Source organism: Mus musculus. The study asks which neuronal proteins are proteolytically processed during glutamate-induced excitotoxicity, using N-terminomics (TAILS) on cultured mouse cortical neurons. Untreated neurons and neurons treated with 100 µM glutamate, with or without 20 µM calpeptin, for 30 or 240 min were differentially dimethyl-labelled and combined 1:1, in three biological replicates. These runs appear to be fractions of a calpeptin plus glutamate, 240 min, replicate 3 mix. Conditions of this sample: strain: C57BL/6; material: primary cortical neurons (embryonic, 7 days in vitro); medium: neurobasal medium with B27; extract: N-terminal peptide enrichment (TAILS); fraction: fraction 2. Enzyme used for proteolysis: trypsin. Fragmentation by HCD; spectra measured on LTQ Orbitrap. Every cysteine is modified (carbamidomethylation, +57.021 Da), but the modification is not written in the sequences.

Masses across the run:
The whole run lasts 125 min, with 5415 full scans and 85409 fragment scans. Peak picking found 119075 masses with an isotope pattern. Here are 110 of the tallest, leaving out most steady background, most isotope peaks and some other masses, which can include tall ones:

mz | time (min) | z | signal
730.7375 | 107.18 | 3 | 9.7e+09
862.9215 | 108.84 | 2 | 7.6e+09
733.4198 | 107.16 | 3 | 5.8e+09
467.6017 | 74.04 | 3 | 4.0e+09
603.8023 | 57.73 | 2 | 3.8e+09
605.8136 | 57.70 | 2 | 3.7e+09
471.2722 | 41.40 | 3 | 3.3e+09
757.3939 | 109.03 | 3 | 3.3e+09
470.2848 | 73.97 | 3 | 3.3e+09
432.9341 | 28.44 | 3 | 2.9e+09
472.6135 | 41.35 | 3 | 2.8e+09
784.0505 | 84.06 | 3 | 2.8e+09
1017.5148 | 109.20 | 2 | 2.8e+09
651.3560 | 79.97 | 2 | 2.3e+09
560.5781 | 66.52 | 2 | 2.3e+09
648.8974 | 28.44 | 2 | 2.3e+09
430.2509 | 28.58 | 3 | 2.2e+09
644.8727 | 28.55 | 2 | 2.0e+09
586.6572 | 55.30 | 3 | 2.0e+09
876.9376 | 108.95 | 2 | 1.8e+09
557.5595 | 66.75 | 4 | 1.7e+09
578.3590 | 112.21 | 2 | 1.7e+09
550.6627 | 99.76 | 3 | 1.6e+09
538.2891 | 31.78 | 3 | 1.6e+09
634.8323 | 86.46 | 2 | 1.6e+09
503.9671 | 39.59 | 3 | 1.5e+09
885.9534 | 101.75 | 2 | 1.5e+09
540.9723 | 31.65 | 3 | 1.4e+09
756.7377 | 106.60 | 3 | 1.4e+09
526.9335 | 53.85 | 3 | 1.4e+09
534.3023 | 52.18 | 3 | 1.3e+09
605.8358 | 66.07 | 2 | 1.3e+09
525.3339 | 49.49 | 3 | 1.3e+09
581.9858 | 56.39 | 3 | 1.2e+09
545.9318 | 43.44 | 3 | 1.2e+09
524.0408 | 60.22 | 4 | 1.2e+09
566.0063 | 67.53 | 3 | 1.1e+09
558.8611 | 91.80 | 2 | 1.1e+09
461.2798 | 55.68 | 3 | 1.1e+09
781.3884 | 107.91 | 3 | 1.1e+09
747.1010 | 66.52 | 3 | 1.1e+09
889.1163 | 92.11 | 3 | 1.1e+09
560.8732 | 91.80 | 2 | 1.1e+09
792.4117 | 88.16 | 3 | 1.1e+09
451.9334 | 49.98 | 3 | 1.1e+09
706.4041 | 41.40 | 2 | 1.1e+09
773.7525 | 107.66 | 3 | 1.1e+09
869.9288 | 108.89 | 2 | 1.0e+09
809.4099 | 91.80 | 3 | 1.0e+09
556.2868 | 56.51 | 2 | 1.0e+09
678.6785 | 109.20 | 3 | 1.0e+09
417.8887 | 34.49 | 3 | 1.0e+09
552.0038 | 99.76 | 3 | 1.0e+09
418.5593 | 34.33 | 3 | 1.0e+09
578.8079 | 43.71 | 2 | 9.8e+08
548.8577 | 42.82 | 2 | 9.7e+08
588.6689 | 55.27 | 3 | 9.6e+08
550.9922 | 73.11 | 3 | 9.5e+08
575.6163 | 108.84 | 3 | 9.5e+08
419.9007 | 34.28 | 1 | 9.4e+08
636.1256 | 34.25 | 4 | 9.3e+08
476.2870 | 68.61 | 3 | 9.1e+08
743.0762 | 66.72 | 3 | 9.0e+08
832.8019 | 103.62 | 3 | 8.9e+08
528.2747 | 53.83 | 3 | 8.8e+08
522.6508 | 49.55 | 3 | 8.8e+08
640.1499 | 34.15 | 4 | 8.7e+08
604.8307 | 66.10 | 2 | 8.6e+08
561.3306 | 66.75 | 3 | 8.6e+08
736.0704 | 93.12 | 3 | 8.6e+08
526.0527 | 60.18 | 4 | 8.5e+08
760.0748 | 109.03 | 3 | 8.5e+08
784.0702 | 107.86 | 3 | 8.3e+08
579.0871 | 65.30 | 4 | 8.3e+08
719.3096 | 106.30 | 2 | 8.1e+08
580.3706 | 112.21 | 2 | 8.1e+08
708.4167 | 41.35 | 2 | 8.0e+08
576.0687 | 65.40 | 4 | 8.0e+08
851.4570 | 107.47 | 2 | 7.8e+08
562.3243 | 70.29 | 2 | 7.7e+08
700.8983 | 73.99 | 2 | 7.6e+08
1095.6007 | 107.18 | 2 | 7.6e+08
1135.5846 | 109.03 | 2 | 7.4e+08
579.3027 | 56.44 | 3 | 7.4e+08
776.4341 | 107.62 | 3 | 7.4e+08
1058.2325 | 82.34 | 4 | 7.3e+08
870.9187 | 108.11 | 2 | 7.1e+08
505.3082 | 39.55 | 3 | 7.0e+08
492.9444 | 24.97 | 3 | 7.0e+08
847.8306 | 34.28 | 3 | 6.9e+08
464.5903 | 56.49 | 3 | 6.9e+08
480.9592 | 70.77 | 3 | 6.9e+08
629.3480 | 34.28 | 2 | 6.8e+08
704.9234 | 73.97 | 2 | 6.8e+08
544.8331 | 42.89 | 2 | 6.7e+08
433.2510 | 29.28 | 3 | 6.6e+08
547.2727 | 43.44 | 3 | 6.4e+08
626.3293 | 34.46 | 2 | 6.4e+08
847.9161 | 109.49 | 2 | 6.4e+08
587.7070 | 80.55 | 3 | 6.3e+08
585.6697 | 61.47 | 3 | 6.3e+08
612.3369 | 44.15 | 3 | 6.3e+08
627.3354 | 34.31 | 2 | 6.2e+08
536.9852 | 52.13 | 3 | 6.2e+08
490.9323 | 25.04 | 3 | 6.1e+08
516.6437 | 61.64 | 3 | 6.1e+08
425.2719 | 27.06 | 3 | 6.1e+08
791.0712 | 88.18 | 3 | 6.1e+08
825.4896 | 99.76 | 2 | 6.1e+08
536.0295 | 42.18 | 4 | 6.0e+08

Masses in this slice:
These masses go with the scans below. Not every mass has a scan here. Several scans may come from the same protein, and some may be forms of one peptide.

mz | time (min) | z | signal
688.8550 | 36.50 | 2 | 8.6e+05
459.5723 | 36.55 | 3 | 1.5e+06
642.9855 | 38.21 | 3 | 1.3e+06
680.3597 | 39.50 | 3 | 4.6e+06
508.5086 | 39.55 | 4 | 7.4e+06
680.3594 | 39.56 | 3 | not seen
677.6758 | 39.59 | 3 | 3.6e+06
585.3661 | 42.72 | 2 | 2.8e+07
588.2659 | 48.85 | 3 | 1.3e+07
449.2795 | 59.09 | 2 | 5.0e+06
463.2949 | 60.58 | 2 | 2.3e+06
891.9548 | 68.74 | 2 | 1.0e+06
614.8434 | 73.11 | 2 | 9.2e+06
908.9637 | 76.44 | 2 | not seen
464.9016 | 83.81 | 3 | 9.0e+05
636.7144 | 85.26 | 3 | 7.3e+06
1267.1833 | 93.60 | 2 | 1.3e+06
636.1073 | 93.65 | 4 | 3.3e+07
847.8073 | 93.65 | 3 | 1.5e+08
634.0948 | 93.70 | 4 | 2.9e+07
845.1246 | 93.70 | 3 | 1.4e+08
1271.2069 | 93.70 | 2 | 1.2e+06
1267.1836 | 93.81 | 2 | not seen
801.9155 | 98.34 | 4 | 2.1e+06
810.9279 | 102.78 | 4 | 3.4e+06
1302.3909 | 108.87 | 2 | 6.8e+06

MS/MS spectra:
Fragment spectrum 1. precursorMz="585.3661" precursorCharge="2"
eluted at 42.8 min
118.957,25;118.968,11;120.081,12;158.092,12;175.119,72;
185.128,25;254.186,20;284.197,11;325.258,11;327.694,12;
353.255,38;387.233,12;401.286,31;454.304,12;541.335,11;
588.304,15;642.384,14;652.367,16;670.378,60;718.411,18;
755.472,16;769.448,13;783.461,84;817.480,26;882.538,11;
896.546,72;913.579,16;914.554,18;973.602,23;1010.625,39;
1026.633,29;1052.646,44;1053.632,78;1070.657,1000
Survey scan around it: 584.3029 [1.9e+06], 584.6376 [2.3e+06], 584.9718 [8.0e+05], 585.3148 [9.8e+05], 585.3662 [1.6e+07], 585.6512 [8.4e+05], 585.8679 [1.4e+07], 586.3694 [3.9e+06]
Peptide matches:
* [+28.0313]-APK[+28.0313]VTSELLR (probable, 90%)
From: Xaa-Pro aminopeptidase 1 (Xpnpep1, Q6P1B1)
Annotation:
mz,ion
158.092,y1-NH3
175.119,y1
254.186,internal-PK[+28.0313]
325.258,a3
353.255,b3
401.286,y3
454.304,internal-PK[+28.0313]VT
541.335,internal-PK[+28.0313]VTS
670.378,internal-PK[+28.0313]VTSE
718.411,y6
769.448,b7
817.480,y7
882.538,b8
973.602,y8
1052.646,y9-H2O
1053.632,y9-NH3
1070.657,y9

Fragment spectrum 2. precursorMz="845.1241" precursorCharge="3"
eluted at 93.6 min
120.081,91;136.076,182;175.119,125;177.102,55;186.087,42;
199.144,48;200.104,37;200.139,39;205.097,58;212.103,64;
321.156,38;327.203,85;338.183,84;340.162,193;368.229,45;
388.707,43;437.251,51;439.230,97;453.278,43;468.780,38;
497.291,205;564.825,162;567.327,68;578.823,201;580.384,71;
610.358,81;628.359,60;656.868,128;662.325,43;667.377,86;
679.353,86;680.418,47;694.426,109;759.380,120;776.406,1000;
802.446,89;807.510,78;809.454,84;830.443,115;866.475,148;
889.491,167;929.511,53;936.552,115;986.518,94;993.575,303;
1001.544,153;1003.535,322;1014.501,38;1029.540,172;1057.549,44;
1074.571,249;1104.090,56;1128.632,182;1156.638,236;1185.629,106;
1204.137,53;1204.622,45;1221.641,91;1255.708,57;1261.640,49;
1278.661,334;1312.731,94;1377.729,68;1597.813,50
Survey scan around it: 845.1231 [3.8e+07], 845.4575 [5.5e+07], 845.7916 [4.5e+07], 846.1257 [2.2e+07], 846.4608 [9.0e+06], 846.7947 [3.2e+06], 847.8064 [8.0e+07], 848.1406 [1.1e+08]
Peptide matches:
* [+28.0313]-VAQPK[+28.0313]NLEGYVGFANLPNQVYR (probable, 90%)
From: Septin (Septin7, E9Q1G8)
Annotation:
mz,ion
120.081,immonium F
136.076,immonium Y
175.119,y1
177.102,internal-GF-CO
186.087,internal-AN
199.144,b2
200.104,internal-AQ
205.097,internal-GF
212.103,internal-PN
321.156,y2-NH3
327.203,b3
338.183,y2
340.162,internal-PNQ
368.229,internal-PK[+28.0313]N
388.707,y6++
437.251,y3
439.230,internal-NLPN
468.780,b8++
497.291,b9++
578.823,b10++
580.384,b5
610.358,internal-PK[+28.0313]NLE
628.359,b11++
656.868,b12++
662.325,y5-NH3
667.377,internal-PK[+28.0313]NLEG
679.353,y5
694.426,b6
759.380,y6-NH3
776.406,y6
807.510,b7
889.491,y7
936.552,b8
993.575,b9
1003.535,y8
1057.549,y9-NH3
1074.571,y9
1104.090,y19++
1156.638,b10
1204.622,y10-NH3
1221.641,y10
1255.708,b11
1261.640,y11-NH3
1278.661,y11
1312.731,b12
1377.729,y12
1597.813,y14

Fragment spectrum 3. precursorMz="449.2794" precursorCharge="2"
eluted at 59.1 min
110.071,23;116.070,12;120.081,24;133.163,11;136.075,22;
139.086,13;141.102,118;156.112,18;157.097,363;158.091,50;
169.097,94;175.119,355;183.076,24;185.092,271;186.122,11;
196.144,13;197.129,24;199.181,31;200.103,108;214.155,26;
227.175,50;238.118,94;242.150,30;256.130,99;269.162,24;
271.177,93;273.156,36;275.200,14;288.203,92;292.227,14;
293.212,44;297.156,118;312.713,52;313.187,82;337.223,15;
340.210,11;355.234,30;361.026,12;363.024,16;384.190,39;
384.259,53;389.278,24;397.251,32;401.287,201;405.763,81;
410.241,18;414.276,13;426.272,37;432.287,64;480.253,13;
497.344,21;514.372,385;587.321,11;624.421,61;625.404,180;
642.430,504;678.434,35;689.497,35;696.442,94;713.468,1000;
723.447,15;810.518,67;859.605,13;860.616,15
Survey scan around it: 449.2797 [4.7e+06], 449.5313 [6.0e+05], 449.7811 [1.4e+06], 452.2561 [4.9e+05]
Peptide matches:
* SPAQILLR (probable, 90%)
* SPAQILIR (outside chance, 5%)
Leucine and isoleucine cannot be told apart here.
From: Aldo-keto reductase family 1 member A1 (Akr1a1, Q9JII6) (or a close relative)
Annotation, taking the likeliest candidate:
mz,ion
141.102,internal-PA-CO
157.097,a2
158.091,y1-NH3
169.097,internal-PA
175.119,y1
185.092,b2
199.181,internal-IL-CO
200.103,internal-AQ
214.155,internal-QI-CO
227.175,internal-IL
238.118,b3-H2O
242.150,internal-QI
256.130,b3
271.177,y2-NH3
288.203,y2
297.156,internal-PAQ
313.187,internal-AQI
355.234,internal-QIL
384.190,b4
384.259,y3-NH3
397.251,y7-NH3++
401.287,y3
405.763,y7++
410.241,internal-PAQI
426.272,internal-AQIL
497.344,y4-NH3
514.372,y4
625.404,y5-NH3
642.430,y5
696.442,y6-NH3
713.468,y6
723.447,b7
810.518,y7

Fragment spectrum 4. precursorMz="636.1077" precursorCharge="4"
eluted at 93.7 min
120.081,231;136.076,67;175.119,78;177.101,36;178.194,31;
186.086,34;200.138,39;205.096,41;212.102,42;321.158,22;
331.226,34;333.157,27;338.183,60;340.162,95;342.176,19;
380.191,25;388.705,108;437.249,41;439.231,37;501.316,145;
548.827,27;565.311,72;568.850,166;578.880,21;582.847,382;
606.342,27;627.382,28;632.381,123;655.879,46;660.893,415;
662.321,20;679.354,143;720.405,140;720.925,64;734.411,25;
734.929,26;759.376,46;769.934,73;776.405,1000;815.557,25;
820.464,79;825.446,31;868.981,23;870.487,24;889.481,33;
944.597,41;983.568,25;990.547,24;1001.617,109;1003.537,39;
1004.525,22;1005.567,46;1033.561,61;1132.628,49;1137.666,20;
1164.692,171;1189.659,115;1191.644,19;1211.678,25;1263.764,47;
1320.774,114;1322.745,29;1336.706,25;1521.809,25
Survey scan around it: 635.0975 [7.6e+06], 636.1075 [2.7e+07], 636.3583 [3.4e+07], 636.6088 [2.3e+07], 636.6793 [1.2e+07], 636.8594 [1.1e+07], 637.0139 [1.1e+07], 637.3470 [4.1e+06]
Relative to scan 2, this peptide measures about 8.05 Da heavier. Shared peaks include scan 2's y1, y2, y3, y5, y6, y6++, y7 and y8. Moved by the same mass, divided by the ion's charge: that scan's b7 to 815.557, b8 to 944.597, b9 to 1001.617, b9++ to 501.316, b10 to 1164.692.
Peptide matches:
* [+32.0564]-VAQPK[+32.0564]NLEGYVGFANLPNQVYR (probable, 90%)
From: Septin (Septin7, E9Q1G8)
Annotation:
mz,ion
120.081,immonium F
136.076,immonium Y
175.119,y1
177.101,internal-GF-CO
186.086,internal-AN
205.096,internal-GF
212.102,internal-PN
321.158,y2-NH3
331.226,b3
333.157,internal-FAN
338.183,y2
340.162,internal-PNQ
342.176,internal-NQV
380.191,y6-NH3++
388.705,y6++
437.249,y3
439.231,internal-NLPN
501.316,b9++
565.311,y4
582.847,b10++
632.381,b11++
660.893,b12++
662.321,y5-NH3
679.354,y5
759.376,y6-NH3
769.934,b14++
776.405,y6
815.557,b7
889.481,y7
944.597,b8
1001.617,b9
1003.537,y8
1164.692,b10
1263.764,b11
1320.774,b12

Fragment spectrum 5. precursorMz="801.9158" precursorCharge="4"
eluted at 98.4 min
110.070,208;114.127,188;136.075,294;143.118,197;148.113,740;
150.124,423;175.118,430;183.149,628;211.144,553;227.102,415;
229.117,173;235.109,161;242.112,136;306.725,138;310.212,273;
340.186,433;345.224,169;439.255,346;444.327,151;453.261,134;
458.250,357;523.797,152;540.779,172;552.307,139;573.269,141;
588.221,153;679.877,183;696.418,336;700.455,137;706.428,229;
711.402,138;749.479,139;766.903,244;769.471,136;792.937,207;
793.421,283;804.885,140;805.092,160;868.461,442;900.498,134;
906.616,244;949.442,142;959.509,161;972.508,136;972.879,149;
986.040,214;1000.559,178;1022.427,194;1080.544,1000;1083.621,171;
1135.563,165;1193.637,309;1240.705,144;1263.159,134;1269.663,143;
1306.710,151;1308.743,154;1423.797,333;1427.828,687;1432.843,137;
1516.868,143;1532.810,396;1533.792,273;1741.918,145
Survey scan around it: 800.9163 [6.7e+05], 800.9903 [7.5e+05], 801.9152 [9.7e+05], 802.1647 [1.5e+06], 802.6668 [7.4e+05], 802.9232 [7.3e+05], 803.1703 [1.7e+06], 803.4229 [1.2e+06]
Peptide matches:
* YASICQQNGIVPIVEPEILPDGDHDLK[+28.0313]R (uncertain, 40%)
From: Fructose-bisphosphate aldolase C (Aldoc, P05063) (or a close relative), if the peptide is right
Annotation:
mz,ion
110.070,immonium H
136.075,immonium Y
175.118,y1
235.109,b2
310.212,internal-IVP
340.186,internal-PEI
439.255,internal-PIVE
444.327,y3
540.779,y9++
696.418,y5
766.903,y13++
793.421,y6-H2O
868.461,y7
986.040,y17++
1022.427,b9
1080.544,y9
1193.637,y10
1306.710,y11
1532.810,y13

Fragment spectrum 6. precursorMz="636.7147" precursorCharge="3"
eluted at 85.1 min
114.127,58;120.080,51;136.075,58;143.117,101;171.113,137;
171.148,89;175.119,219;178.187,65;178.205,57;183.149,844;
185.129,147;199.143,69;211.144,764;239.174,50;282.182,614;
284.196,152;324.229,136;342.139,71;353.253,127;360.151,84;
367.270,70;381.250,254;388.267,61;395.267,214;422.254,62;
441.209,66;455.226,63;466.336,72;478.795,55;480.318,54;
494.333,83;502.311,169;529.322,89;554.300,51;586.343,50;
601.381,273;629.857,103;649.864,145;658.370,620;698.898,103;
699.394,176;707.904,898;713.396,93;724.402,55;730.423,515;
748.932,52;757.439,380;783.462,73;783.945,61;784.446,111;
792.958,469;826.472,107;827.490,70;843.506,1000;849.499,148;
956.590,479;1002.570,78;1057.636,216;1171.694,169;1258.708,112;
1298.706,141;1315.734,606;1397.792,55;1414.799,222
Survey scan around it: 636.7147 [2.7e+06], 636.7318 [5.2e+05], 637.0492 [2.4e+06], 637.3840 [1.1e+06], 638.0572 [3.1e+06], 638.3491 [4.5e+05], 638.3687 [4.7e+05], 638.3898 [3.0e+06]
Peptide matches:
* LPLAVVGSNTIIEVNGK[+28.0313]R (probable, 90%)
From: Septin (Septin7, E9Q1G8)
Annotation:
mz,ion
143.117,internal-AV-CO
171.113,internal-AV
171.148,internal-VV-CO
175.119,y1
183.149,a2
185.129,internal-LA
199.143,internal-VV
211.144,b2
282.182,internal-PLA
284.196,internal-LAV
324.229,b3
360.151,internal-GSNT
367.270,a4
381.250,internal-PLAV
388.267,y3
395.267,b4
422.254,y7++
466.336,a5
478.795,y8++
480.318,internal-PLAVV
494.333,b5
502.311,y4
529.322,y9++
586.343,y10++
601.381,y5
629.857,y11++
658.370,y12++
698.898,y13-H2O++
699.394,y13-NH3++
707.904,y13++
713.396,y6-NH3
730.423,y6
748.932,y14-NH3++
757.439,y14++
783.945,y15-H2O++
784.446,y15-NH3++
792.958,y15++
826.472,y7-NH3
843.506,y7
849.499,y16++
956.590,y8
1057.636,y9
1258.708,y11
1298.706,y12-NH3
1315.734,y12
1414.799,y13

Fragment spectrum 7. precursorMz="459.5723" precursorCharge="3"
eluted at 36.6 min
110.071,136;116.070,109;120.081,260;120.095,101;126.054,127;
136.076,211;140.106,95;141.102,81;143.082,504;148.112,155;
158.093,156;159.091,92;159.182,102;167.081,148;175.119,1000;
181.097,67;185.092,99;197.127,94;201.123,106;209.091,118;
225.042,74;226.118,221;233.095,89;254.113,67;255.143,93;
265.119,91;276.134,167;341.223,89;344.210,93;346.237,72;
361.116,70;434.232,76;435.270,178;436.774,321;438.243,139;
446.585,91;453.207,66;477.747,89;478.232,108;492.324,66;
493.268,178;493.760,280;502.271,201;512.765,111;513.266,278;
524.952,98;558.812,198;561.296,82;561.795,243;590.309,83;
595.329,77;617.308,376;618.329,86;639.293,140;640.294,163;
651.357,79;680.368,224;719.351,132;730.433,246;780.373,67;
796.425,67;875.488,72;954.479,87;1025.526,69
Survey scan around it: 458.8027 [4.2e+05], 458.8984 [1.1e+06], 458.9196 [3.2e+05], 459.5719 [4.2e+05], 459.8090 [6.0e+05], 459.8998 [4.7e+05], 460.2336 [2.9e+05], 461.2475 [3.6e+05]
Peptide matches:
* EMIQK[+28.0313]ECAAIR (probable, 90%)
From: AP-1 complex subunit gamma-1 (Ap1g1, P22892)
Annotation:
mz,ion
158.093,y1-NH3
175.119,y1
233.095,a2
361.116,internal-ECA
438.243,y7++
493.268,y8-H2O++
493.760,y8-NH3++
502.271,y8++
558.812,y9++
590.309,y5
719.351,y6

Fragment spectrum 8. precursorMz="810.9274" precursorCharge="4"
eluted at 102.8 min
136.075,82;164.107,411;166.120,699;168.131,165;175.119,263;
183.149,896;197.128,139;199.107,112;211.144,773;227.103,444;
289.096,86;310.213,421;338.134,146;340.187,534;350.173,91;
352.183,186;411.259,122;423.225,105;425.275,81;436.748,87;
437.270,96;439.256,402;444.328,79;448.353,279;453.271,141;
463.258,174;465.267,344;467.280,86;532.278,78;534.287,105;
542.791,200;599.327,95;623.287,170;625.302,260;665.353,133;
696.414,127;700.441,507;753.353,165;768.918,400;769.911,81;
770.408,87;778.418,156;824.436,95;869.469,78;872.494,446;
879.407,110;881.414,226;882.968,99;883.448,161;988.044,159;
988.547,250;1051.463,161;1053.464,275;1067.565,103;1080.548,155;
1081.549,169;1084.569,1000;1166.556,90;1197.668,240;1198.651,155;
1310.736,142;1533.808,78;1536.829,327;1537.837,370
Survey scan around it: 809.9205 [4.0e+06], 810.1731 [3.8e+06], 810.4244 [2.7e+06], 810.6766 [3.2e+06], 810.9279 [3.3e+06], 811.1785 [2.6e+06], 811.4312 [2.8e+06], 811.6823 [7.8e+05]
Peptide matches:
* [+32.0564]-YASICQQNGIVPIVEPEILPDGDHDLK[+32.0564]R (uncertain, 40%)
From: Fructose-bisphosphate aldolase C (Aldoc, P05063) (or a close relative), if the peptide is right
Annotation:
mz,ion
136.075,immonium Y
168.131,a1
175.119,y1
310.213,internal-IVP
340.187,internal-PEI
436.748,y7++
439.256,internal-PIVE
448.353,y3
453.271,internal-PEIL
467.280,b4
542.791,y9++
599.327,y10++
665.353,internal-PIVEPE
700.441,y5
768.918,y13++
824.436,y14-H2O++
872.494,y7
882.968,y15++
988.044,y17++
988.547,y17++ 13C
1084.569,y9
1310.736,y11
1533.808,b27++
1536.829,y13
1537.837,y13 13C

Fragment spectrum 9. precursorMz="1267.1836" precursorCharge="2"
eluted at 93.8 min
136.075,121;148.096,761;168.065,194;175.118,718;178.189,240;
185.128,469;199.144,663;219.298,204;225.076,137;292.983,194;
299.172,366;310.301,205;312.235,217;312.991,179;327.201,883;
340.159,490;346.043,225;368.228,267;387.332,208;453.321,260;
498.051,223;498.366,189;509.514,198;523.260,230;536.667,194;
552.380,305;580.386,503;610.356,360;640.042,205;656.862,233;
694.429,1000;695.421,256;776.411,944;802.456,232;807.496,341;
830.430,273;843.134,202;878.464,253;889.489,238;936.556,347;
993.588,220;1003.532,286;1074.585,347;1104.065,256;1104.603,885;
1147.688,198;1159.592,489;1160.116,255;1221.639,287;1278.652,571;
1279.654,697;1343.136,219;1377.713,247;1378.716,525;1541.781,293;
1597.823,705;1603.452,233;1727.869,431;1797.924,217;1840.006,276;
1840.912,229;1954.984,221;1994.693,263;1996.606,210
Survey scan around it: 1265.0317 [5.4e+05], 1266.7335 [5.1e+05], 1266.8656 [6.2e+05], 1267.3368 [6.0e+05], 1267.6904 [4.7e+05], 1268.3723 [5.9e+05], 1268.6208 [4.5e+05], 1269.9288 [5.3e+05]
The same neutral mass as scan 2, in a different charge state and at about the same time. Recurring here: that scan's y6, y7, y8, y9, y10, y11, y12 and y14.
Peptide matches:
* [+28.0313]-VAQPK[+28.0313]NLEGYVGFANLPNQVYR (probable, 90%)
From: Septin (Septin7, E9Q1G8)
Annotation:
mz,ion
136.075,immonium Y
175.118,y1
199.144,b2
299.172,internal-ANL
327.201,b3
340.159,internal-PNQ
368.228,internal-PK[+28.0313]N
580.386,b5
610.356,internal-PK[+28.0313]NLE
656.862,b12++
694.429,b6
776.411,y6
807.496,b7
889.489,y7
936.556,b8
993.588,b9
1003.532,y8
1074.585,y9
1104.065,y19++
1159.592,y20-NH3++
1221.639,y10
1278.652,y11
1279.654,y11 13C
1377.713,y12
1597.823,y14

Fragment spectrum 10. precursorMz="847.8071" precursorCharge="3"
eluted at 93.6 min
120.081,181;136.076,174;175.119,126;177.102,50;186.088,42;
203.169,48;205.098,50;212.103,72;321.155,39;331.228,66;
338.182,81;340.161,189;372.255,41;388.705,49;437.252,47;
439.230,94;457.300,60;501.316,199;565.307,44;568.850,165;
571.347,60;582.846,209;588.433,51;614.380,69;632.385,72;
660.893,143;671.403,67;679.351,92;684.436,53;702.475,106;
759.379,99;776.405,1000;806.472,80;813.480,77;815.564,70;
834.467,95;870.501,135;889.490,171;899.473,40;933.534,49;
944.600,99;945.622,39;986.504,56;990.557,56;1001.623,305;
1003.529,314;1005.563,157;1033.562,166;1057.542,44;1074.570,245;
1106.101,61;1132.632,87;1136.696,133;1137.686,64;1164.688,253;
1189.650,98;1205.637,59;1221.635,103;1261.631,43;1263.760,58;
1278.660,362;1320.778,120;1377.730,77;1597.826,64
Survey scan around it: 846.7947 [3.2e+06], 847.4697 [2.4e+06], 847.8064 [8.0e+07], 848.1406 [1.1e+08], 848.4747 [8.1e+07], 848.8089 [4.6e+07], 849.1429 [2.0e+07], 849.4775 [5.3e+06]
The same neutral mass as scan 4, in a different charge state and at about the same time. Recurring here: that scan's y2, y3, y4, y5, y6, y6++, y7 and y8.
Peptide matches:
* [+32.0564]-VAQPK[+32.0564]NLEGYVGFANLPNQVYR (probable, 90%)
From: Septin (Septin7, E9Q1G8)
Annotation:
mz,ion
120.081,immonium F
136.076,immonium Y
175.119,y1
177.102,internal-GF-CO
186.088,internal-AN
203.169,b2
205.098,internal-GF
212.103,internal-PN
321.155,y2-NH3
331.228,b3
338.182,y2
340.161,internal-PNQ
372.255,internal-PK[+32.0564]N
388.705,y6++
437.252,y3
439.230,internal-NLPN
501.316,b9++
565.307,y4
582.846,b10++
588.433,b5
614.380,internal-PK[+32.0564]NLE
632.385,b11++
660.893,b12++
671.403,internal-PK[+32.0564]NLEG
679.351,y5
702.475,b6
759.379,y6-NH3
776.405,y6
815.564,b7
889.490,y7
944.600,b8
986.504,y8-NH3
1001.623,b9
1003.529,y8
1057.542,y9-NH3
1074.570,y9
1106.101,y19++
1136.696,a10
1164.688,b10
1205.637,y21++
1221.635,y10
1261.631,y11-NH3
1263.760,b11
1278.660,y11
1320.778,b12
1377.730,y12
1597.826,y14

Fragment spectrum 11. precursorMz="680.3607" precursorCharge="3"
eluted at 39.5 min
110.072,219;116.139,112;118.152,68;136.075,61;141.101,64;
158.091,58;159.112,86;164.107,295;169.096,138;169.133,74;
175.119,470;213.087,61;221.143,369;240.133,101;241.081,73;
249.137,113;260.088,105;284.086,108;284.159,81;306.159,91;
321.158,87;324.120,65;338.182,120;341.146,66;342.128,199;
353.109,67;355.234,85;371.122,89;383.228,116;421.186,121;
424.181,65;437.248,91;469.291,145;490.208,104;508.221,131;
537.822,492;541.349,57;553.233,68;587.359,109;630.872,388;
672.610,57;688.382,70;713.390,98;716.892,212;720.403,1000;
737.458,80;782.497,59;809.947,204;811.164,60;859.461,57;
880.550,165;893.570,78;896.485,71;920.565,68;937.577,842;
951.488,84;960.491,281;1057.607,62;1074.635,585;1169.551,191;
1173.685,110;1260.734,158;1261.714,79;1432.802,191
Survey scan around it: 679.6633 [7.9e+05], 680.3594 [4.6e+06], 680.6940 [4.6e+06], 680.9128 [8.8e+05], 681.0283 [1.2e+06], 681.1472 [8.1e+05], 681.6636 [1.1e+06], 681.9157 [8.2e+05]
Peptide matches:
* [+32.0564]-SEGDSVGDSVHGK[+32.0564]PSVVYR (probable, 90%)
From: Protein RER1 (Rer1, Q9CQU3)
Annotation:
mz,ion
110.072,immonium H
136.075,immonium Y
158.091,y1-NH3
175.119,y1
221.143,a2
249.137,b2
260.088,internal-GDS
284.159,internal-PSV
306.159,b3
321.158,y2-NH3
338.182,y2
383.228,internal-PSVV
421.186,b4
437.248,y3
469.291,y8++
490.208,b5-H2O
508.221,b5
537.822,y9++
587.359,y10++
630.872,y11++
688.382,y12++
716.892,y13++
720.403,y6
809.947,y15++
880.550,y7
937.577,y8
951.488,y18-H2O++
960.491,y18++
1057.607,y9-NH3
1074.635,y9
1260.734,y11

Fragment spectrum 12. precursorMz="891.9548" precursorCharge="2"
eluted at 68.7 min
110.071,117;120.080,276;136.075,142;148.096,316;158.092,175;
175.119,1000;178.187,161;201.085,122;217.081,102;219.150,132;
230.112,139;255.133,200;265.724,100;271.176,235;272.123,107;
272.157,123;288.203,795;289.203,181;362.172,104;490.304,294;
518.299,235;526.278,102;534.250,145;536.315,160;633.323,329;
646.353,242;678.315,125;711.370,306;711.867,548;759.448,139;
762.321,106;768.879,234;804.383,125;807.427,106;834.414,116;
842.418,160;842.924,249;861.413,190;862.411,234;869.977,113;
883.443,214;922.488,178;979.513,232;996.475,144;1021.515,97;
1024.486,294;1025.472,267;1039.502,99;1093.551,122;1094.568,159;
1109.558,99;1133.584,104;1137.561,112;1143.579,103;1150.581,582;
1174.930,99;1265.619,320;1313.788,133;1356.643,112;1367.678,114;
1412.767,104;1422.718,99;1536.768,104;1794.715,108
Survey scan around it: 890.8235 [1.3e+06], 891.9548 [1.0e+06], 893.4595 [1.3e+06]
Peptide matches:
* VFDK[+28.0313]DGNGYISAAELR (probable, 90%)
From: Calmodulin-1 (Calm1, P0DP26)
Annotation:
mz,ion
120.080,immonium F
136.075,immonium Y
158.092,y1-NH3
175.119,y1
201.085,internal-AE
219.150,a2
230.112,internal-SAA
271.176,y2-NH3
272.123,internal-AAE
288.203,y2
362.172,b3
490.304,a4
518.299,b4
633.323,b5
646.353,y6
711.370,y13++
759.448,y7
768.879,y14++
804.383,b7
842.418,y15++
842.924,y15++ 13C
861.413,b8
883.443,parent-NH3++
922.488,y8
979.513,y9
996.475,a9
1024.486,b9
1093.551,y10
1109.558,a10
1137.561,b10
1150.581,y11
1265.619,y12
1536.768,y14

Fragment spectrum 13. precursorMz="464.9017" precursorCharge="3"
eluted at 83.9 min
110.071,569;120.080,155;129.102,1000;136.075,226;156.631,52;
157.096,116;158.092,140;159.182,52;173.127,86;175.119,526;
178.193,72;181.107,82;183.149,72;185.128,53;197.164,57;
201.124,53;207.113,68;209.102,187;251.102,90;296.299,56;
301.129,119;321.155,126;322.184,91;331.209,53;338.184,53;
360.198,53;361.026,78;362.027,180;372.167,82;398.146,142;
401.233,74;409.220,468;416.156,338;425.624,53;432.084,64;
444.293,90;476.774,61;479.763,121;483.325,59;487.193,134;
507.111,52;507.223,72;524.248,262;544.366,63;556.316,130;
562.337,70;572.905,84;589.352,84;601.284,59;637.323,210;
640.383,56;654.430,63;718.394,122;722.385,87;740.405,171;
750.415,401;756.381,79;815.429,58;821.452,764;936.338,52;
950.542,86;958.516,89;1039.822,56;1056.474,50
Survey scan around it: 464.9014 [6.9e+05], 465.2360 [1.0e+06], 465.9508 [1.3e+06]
Peptide matches:
* GVDYHALLDAYR (secure, 99%)
From: Deoxyhypusine synthase (Dhps, Q3TXU5)
Annotation:
mz,ion
110.071,immonium H
129.102,a2
136.075,immonium Y
157.096,b2
158.092,y1-NH3
175.119,y1
181.107,internal-HA-CO
185.128,internal-AL
209.102,internal-HA
301.129,internal-YH
321.155,y2-NH3
338.184,y2
372.167,internal-YHA
409.220,y3
416.156,internal-DYH
479.763,y8++
487.193,internal-DYHA
507.223,y4-NH3
524.248,y4
637.323,y5
750.415,y6
756.381,b7
821.452,y7
958.516,y8

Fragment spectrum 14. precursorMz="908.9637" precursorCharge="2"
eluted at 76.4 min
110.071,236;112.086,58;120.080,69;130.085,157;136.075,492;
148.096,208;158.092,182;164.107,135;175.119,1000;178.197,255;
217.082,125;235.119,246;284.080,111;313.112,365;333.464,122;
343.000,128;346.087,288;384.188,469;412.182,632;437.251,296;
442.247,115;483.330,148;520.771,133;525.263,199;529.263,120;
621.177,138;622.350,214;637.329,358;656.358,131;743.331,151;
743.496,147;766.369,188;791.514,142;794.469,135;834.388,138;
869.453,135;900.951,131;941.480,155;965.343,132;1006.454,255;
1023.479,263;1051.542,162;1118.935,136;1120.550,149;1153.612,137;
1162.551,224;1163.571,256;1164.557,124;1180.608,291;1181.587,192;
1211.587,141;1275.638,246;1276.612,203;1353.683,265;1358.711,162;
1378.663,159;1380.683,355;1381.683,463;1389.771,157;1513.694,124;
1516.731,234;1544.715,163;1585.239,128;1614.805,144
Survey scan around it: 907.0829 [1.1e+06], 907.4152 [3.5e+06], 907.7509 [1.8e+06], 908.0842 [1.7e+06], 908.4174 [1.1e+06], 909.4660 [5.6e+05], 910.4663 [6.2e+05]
Peptide matches:
* [-17.0265]-QGSGVILRQEEAEYVR (secure, 99%)
From: Adapter molecule crk (Crk, Q64010)
Annotation:
mz,ion
112.086,immonium R-NH3
136.075,immonium Y
158.092,y1-NH3
175.119,y1
313.112,b4
384.188,a5
412.182,b5
437.251,y3
525.263,b6
637.329,y5
766.369,y6
1006.454,y8-NH3
1023.479,y8
1051.542,b10
1162.551,y9-NH3
1163.571,b11-NH3
1180.608,b11
1275.638,y10-NH3
1380.683,b13
1381.683,b13 13C

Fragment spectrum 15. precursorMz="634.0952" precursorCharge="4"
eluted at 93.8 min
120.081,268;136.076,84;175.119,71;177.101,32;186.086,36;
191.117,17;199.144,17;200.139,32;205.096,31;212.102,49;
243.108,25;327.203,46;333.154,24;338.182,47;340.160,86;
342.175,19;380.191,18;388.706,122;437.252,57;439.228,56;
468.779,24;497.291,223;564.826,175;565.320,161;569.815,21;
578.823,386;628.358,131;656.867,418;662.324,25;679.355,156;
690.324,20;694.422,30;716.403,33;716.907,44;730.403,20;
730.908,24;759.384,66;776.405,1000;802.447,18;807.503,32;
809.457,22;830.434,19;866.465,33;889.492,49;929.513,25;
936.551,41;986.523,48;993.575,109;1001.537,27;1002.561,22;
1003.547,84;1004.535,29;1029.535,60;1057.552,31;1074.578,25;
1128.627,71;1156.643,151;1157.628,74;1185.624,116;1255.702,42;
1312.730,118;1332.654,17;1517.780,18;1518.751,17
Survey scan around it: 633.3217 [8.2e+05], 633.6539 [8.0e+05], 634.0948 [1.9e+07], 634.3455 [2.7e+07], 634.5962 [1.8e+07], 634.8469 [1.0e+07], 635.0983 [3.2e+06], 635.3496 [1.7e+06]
Same neutral mass as scan 9, at another charge and at about the same time. The peaks in common include scan 9's b8, b9, b12++, y1, y6, y7, y8 and y9.
Peptide matches:
* [+28.0313]-VAQPK[+28.0313]NLEGYVGFANLPNQVYR (probable, 90%)
From: Septin (Septin7, E9Q1G8)
Annotation:
mz,ion
120.081,immonium F
136.076,immonium Y
175.119,y1
177.101,internal-GF-CO
186.086,internal-AN
199.144,b2
205.096,internal-GF
212.102,internal-PN
243.108,internal-NQ
327.203,b3
333.154,internal-FAN
338.182,y2
340.160,internal-PNQ
380.191,y6-NH3++
388.706,y6++
437.252,y3
439.228,internal-NLPN
468.779,b8++
497.291,b9++
569.815,b10-H2O++
578.823,b10++
628.358,b11++
656.867,b12++
662.324,y5-NH3
679.355,y5
694.422,b6
730.403,b13++
730.908,b13++ 13C
759.384,y6-NH3
776.405,y6
807.503,b7
889.492,y7
936.551,b8
993.575,b9
1003.547,y8
1057.552,y9-NH3
1074.578,y9
1156.643,b10
1255.702,b11
1312.730,b12

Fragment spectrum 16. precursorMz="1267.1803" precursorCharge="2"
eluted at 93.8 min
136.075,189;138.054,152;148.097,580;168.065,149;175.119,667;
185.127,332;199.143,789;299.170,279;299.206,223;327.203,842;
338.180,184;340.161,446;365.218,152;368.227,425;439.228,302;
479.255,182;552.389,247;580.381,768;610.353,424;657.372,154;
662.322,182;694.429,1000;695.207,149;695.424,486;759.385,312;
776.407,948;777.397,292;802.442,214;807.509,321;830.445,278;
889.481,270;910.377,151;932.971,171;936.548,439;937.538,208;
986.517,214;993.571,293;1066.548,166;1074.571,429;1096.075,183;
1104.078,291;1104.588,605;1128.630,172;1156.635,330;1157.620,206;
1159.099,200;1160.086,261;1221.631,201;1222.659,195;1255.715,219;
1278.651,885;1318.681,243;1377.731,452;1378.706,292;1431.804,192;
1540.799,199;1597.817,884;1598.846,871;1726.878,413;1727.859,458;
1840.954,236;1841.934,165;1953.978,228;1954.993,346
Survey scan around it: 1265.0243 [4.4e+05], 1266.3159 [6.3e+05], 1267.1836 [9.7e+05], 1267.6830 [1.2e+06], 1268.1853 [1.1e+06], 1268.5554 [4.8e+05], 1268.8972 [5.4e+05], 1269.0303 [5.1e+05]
Same neutral mass as scan 2, in a different charge state and at about the same time. Recurring here: that scan's y6, y7, y9, y10, y11, y12, y14 and y19++.
Peptide matches:
* [+28.0313]-VAQPK[+28.0313]NLEGYVGFANLPNQVYR (probable, 90%)
From: Septin (Septin7, E9Q1G8)
Annotation:
mz,ion
136.075,immonium Y
175.119,y1
199.143,b2
299.170,internal-ANL
299.206,a3
327.203,b3
338.180,y2
340.161,internal-PNQ
368.227,internal-PK[+28.0313]N
439.228,internal-NLPN
552.389,a5
580.381,b5
610.353,internal-PK[+28.0313]NLE
662.322,y5-NH3
694.429,b6
759.385,y6-NH3
776.407,y6
807.509,b7
889.481,y7
936.548,b8
986.517,y8-NH3
993.571,b9
1074.571,y9
1104.078,y19++
1104.588,y19++ 13C
1156.635,b10
1159.099,y20-H2O++
1221.631,y10
1255.715,b11
1278.651,y11
1377.731,y12
1540.799,y13
1597.817,y14
1726.878,y15
1953.978,y17
1954.993,y17 13C

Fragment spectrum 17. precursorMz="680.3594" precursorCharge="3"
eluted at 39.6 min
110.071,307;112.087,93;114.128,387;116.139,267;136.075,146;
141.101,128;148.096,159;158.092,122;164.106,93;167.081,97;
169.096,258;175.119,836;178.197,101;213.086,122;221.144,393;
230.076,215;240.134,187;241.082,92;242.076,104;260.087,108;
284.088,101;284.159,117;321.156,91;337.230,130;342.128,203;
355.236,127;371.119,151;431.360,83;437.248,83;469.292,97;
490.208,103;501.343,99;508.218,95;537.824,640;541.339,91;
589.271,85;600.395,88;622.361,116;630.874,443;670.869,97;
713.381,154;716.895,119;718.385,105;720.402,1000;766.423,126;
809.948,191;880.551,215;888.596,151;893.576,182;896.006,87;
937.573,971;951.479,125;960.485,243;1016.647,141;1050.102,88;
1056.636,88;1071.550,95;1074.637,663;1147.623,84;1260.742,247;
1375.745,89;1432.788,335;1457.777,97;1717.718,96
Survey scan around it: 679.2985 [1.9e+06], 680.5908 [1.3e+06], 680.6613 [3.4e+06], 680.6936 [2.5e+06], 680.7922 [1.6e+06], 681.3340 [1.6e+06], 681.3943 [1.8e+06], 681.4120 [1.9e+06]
Same precursor as scan 11 and at about the same time. Recurring here: scan 11's y8++, y9, y9++, y11, y11++, y13++, y15++ and y18++.
Peptide matches:
* [+32.0564]-SEGDSVGDSVHGK[+32.0564]PSVVYR (probable, 90%)
From: Protein RER1 (Rer1, Q9CQU3)
Annotation:
mz,ion
110.071,immonium H
112.087,immonium R-NH3
136.075,immonium Y
158.092,y1-NH3
175.119,y1
221.144,a2
242.076,internal-GDS-H2O
260.087,internal-GDS
284.159,internal-PSV
321.156,y2-NH3
355.236,internal-HGK[+32.0564]
437.248,y3
469.292,y8++
490.208,b5-H2O
508.218,b5
537.824,y9++
589.271,b6-H2O
622.361,y11-NH3++
630.874,y11++
716.895,y13++
720.402,y6
766.423,y14++
809.948,y15++
880.551,y7
937.573,y8
951.479,y18-H2O++
960.485,y18++
1056.636,y9-H2O
1074.637,y9
1260.742,y11
1375.745,y12
1432.788,y13

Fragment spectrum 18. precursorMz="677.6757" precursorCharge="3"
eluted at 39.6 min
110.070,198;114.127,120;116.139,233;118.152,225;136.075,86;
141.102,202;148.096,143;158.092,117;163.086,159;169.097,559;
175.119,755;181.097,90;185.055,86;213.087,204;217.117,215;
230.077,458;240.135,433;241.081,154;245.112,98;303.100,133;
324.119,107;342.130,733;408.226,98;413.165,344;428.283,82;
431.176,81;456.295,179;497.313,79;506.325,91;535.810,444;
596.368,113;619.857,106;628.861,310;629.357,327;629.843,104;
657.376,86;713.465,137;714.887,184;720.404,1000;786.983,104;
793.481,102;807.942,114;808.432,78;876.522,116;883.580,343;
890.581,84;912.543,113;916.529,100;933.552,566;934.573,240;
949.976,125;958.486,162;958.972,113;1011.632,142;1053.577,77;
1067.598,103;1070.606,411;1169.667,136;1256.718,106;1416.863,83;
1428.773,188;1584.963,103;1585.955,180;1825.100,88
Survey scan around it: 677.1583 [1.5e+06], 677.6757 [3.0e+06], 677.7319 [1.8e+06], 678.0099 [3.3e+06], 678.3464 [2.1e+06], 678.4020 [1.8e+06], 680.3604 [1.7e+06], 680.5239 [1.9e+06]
Peptide matches:
* [+28.0313]-SEGDSVGDSVHGK[+28.0313]PSVVYR (probable, 90%)
From: Protein RER1 (Rer1, Q9CQU3)
Annotation:
mz,ion
110.070,immonium H
136.075,immonium Y
158.092,y1-NH3
175.119,y1
217.117,a2
245.112,b2
535.810,y9++
619.857,y11-H2O++
628.861,y11++
629.357,y11++ 13C
714.887,y13++
720.404,y6
807.942,y15++
876.522,y7
916.529,y8-NH3
933.552,y8
949.976,y18-NH3++
958.486,y18++
1053.577,y9-NH3
1070.606,y9
1169.667,y10
1256.718,y11
1428.773,y13

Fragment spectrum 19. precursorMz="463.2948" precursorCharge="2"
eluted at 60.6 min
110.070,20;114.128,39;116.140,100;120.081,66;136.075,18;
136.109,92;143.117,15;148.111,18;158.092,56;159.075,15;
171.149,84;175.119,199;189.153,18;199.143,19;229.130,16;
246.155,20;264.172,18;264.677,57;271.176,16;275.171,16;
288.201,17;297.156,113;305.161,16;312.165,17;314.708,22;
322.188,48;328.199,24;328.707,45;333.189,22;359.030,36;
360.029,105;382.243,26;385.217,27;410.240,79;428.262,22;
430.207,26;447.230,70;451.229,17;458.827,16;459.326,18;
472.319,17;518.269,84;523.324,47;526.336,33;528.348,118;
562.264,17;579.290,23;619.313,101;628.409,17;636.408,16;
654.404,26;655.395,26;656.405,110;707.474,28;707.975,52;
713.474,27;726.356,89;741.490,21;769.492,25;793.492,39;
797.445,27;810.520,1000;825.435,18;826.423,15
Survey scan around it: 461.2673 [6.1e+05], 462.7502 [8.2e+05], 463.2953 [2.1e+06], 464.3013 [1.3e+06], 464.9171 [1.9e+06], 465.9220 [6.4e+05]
Compared with scan 3, the neutral mass is about 28.03 Da heavier. Shared peaks include that scan's y1, y2, y6 and y7.
Peptide matches:
* [+28.0313]-SPAQILLR (probable, 85%)
* [+28.0313]-SPAQILIR (outside chance, 5%)
Leucine and isoleucine cannot be told apart here.
From: Aldo-keto reductase family 1 member A1 (Akr1a1, Q9JII6) (or a close relative)
Annotation, taking the likeliest candidate:
mz,ion
158.092,y1-NH3
175.119,y1
271.176,y2-NH3
288.201,y2
297.156,internal-PAQ
410.240,internal-PAQI
523.324,internal-PAQIL
636.408,internal-PAQILL
713.474,y6
793.492,y7-NH3
810.520,y7

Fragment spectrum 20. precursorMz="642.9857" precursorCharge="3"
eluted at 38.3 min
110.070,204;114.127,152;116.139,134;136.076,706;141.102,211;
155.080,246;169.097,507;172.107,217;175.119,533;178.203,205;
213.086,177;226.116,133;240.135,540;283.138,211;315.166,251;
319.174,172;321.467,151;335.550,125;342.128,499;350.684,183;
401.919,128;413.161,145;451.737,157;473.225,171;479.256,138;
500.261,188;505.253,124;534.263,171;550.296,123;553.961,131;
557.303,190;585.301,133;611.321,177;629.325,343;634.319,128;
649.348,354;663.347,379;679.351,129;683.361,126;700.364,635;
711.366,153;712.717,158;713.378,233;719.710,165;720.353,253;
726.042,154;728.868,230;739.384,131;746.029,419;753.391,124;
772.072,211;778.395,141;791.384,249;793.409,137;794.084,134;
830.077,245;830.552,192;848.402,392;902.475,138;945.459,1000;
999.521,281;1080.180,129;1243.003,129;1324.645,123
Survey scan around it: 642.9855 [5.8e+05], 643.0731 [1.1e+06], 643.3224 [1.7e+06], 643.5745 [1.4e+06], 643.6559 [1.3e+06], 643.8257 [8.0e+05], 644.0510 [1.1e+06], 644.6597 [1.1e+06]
Peptide matches:
* [+28.0313]-DSK[+28.0313]NQAPGQPGASQWGSR (probable, 90%)
From: DAZ-associated protein 1 (Dazap1, Q9JII5)
Annotation:
mz,ion
175.119,y1
213.086,b2-H2O
283.138,internal-PGQ
315.166,b5++
319.174,y3
350.684,b6++
473.225,y9++
505.253,y4
611.321,b5-H2O
629.325,b5
700.364,b6
720.353,y6
791.384,y7
848.402,y8
945.459,y9

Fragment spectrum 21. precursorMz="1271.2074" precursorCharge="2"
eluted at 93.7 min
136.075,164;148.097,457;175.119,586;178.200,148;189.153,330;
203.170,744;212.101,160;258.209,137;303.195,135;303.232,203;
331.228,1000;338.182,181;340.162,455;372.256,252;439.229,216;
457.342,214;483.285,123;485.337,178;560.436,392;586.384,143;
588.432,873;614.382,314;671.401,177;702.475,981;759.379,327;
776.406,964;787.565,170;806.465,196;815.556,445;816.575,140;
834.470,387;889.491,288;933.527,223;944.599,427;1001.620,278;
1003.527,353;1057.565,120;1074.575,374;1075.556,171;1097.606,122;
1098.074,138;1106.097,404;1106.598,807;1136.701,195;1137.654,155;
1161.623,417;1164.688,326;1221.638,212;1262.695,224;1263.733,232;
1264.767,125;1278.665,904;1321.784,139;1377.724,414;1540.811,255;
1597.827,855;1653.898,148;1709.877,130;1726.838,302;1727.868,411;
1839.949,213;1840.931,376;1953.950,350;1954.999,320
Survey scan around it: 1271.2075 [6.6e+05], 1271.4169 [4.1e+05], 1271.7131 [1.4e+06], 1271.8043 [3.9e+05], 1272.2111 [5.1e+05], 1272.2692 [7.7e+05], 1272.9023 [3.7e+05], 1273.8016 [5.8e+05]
The same neutral mass as scan 10, at another charge and at about the same time. Recurring here: that scan's y7, y8, y9, y10, y11, y12, y14 and y19++.
Peptide matches:
* [+32.0564]-VAQPK[+32.0564]NLEGYVGFANLPNQVYR (probable, 90%)
From: Septin (Septin7, E9Q1G8)
Annotation:
mz,ion
136.075,immonium Y
175.119,y1
203.170,b2
212.101,internal-PN
258.209,internal-PK[+32.0564]
303.232,a3
331.228,b3
338.182,y2
340.162,internal-PNQ
372.256,internal-PK[+32.0564]N
439.229,internal-NLPN
485.337,internal-PK[+32.0564]NL
560.436,a5
588.432,b5
614.382,internal-PK[+32.0564]NLE
671.401,internal-PK[+32.0564]NLEG
702.475,b6
759.379,y6-NH3
776.406,y6
787.565,a7
815.556,b7
889.491,y7
944.599,b8
1001.620,b9
1003.527,y8
1057.565,y18++
1074.575,y9
1106.097,y19++
1106.598,y19++ 13C
1161.623,y20-NH3++
1164.688,b10
1221.638,y10
1262.695,parent-NH3++
1278.665,y11
1377.724,y12
1540.811,y13
1597.827,y14
1726.838,y15
1839.949,y16
1953.950,y17

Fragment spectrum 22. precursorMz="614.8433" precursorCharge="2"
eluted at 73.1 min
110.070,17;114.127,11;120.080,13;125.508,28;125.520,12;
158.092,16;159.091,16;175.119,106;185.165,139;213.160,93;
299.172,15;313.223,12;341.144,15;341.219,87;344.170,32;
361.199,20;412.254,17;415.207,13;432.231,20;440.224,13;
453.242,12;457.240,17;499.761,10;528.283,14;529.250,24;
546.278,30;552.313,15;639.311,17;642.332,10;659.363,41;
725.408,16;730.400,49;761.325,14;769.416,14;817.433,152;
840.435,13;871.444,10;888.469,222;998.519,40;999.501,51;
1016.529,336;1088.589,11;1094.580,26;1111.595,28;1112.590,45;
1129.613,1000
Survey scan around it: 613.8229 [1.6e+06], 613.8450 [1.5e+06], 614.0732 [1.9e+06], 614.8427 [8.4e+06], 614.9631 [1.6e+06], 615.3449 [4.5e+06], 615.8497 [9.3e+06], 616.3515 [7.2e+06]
Peptide matches:
* [+28.0313]-ALQASALNAWR (probable, 90%)
From: Fructose-bisphosphate aldolase C (Aldoc, P05063)
Annotation:
mz,ion
158.092,y1-NH3
159.091,immonium W
175.119,y1
185.165,a2
213.160,b2
299.172,internal-ALN
313.223,a3
341.219,b3
344.170,y2-NH3
361.199,y2
412.254,b4
415.207,y3-NH3
432.231,y3
499.761,y9-H2O++
529.250,y4-NH3
546.278,y4
552.313,b6-H2O
642.332,y5-NH3
659.363,y5
730.400,y6
817.433,y7
871.444,y8-NH3
888.469,y8
998.519,y9-H2O
999.501,y9-NH3
1016.529,y9
1111.595,y10-H2O
1112.590,y10-NH3
1129.613,y10

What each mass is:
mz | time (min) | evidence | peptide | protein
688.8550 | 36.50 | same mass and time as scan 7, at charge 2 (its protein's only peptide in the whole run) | EMIQK[+28.0313]ECAAIR | Ap1g1 (rests on one peptide)
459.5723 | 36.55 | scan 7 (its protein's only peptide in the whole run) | EMIQK[+28.0313]ECAAIR | Ap1g1 (rests on one peptide)
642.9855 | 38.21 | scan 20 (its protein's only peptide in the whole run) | [+28.0313]-DSK[+28.0313]NQAPGQPGASQWGSR | Dazap1 (rests on one peptide)
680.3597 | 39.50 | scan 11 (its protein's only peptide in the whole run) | [+32.0564]-SEGDSVGDSVHGK[+32.0564]PSVVYR | Rer1 (rests on one peptide)
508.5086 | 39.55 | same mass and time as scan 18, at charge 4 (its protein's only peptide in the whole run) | [+28.0313]-SEGDSVGDSVHGK[+28.0313]PSVVYR | Rer1 (rests on one peptide)
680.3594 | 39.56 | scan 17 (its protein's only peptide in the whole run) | [+32.0564]-SEGDSVGDSVHGK[+32.0564]PSVVYR | Rer1 (rests on one peptide)
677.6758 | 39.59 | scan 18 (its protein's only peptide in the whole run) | [+28.0313]-SEGDSVGDSVHGK[+28.0313]PSVVYR | Rer1 (rests on one peptide)
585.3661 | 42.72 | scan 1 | [+28.0313]-APK[+28.0313]VTSELLR | Xpnpep1
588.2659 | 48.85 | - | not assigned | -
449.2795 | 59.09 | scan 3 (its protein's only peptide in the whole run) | SPAQILLR | Akr1a1 (or a close relative) (rests on one peptide)
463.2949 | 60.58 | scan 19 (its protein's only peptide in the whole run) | [+28.0313]-SPAQILLR | Akr1a1 (or a close relative) (rests on one peptide)
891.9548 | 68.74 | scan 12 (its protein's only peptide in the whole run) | VFDK[+28.0313]DGNGYISAAELR | Calm1 (rests on one peptide)
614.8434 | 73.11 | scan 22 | [+28.0313]-ALQASALNAWR | Aldoc
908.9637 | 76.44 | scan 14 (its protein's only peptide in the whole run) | [-17.0265]-QGSGVILRQEEAEYVR | Crk (rests on one peptide)
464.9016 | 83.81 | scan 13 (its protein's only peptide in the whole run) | GVDYHALLDAYR | Dhps (rests on one peptide)
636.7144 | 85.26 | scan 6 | LPLAVVGSNTIIEVNGK[+28.0313]R | Septin7
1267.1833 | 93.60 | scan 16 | [+28.0313]-VAQPK[+28.0313]NLEGYVGFANLPNQVYR | Septin7
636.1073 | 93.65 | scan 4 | [+32.0564]-VAQPK[+32.0564]NLEGYVGFANLPNQVYR | Septin7
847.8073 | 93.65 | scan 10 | [+32.0564]-VAQPK[+32.0564]NLEGYVGFANLPNQVYR | Septin7
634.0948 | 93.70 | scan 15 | [+28.0313]-VAQPK[+28.0313]NLEGYVGFANLPNQVYR | Septin7
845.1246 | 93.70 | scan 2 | [+28.0313]-VAQPK[+28.0313]NLEGYVGFANLPNQVYR | Septin7
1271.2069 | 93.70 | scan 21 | [+32.0564]-VAQPK[+32.0564]NLEGYVGFANLPNQVYR | Septin7
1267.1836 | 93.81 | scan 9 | [+28.0313]-VAQPK[+28.0313]NLEGYVGFANLPNQVYR | Septin7
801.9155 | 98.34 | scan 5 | YASICQQNGIVPIVEPEILPDGDHDLK[+28.0313]R (only a guess) | Aldoc (or a close relative), if the peptide is right
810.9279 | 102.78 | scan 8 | [+32.0564]-YASICQQNGIVPIVEPEILPDGDHDLK[+32.0564]R (only a guess) | Aldoc (or a close relative), if the peptide is right
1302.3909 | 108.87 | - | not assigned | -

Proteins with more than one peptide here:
- Scans 2, 4, 6, 9, 10, 15, 16 and 21: 2 peptides of Septin (Septin7, E9Q1G8). These scans cover residues 21-42 and 244-261 of its 437 residues.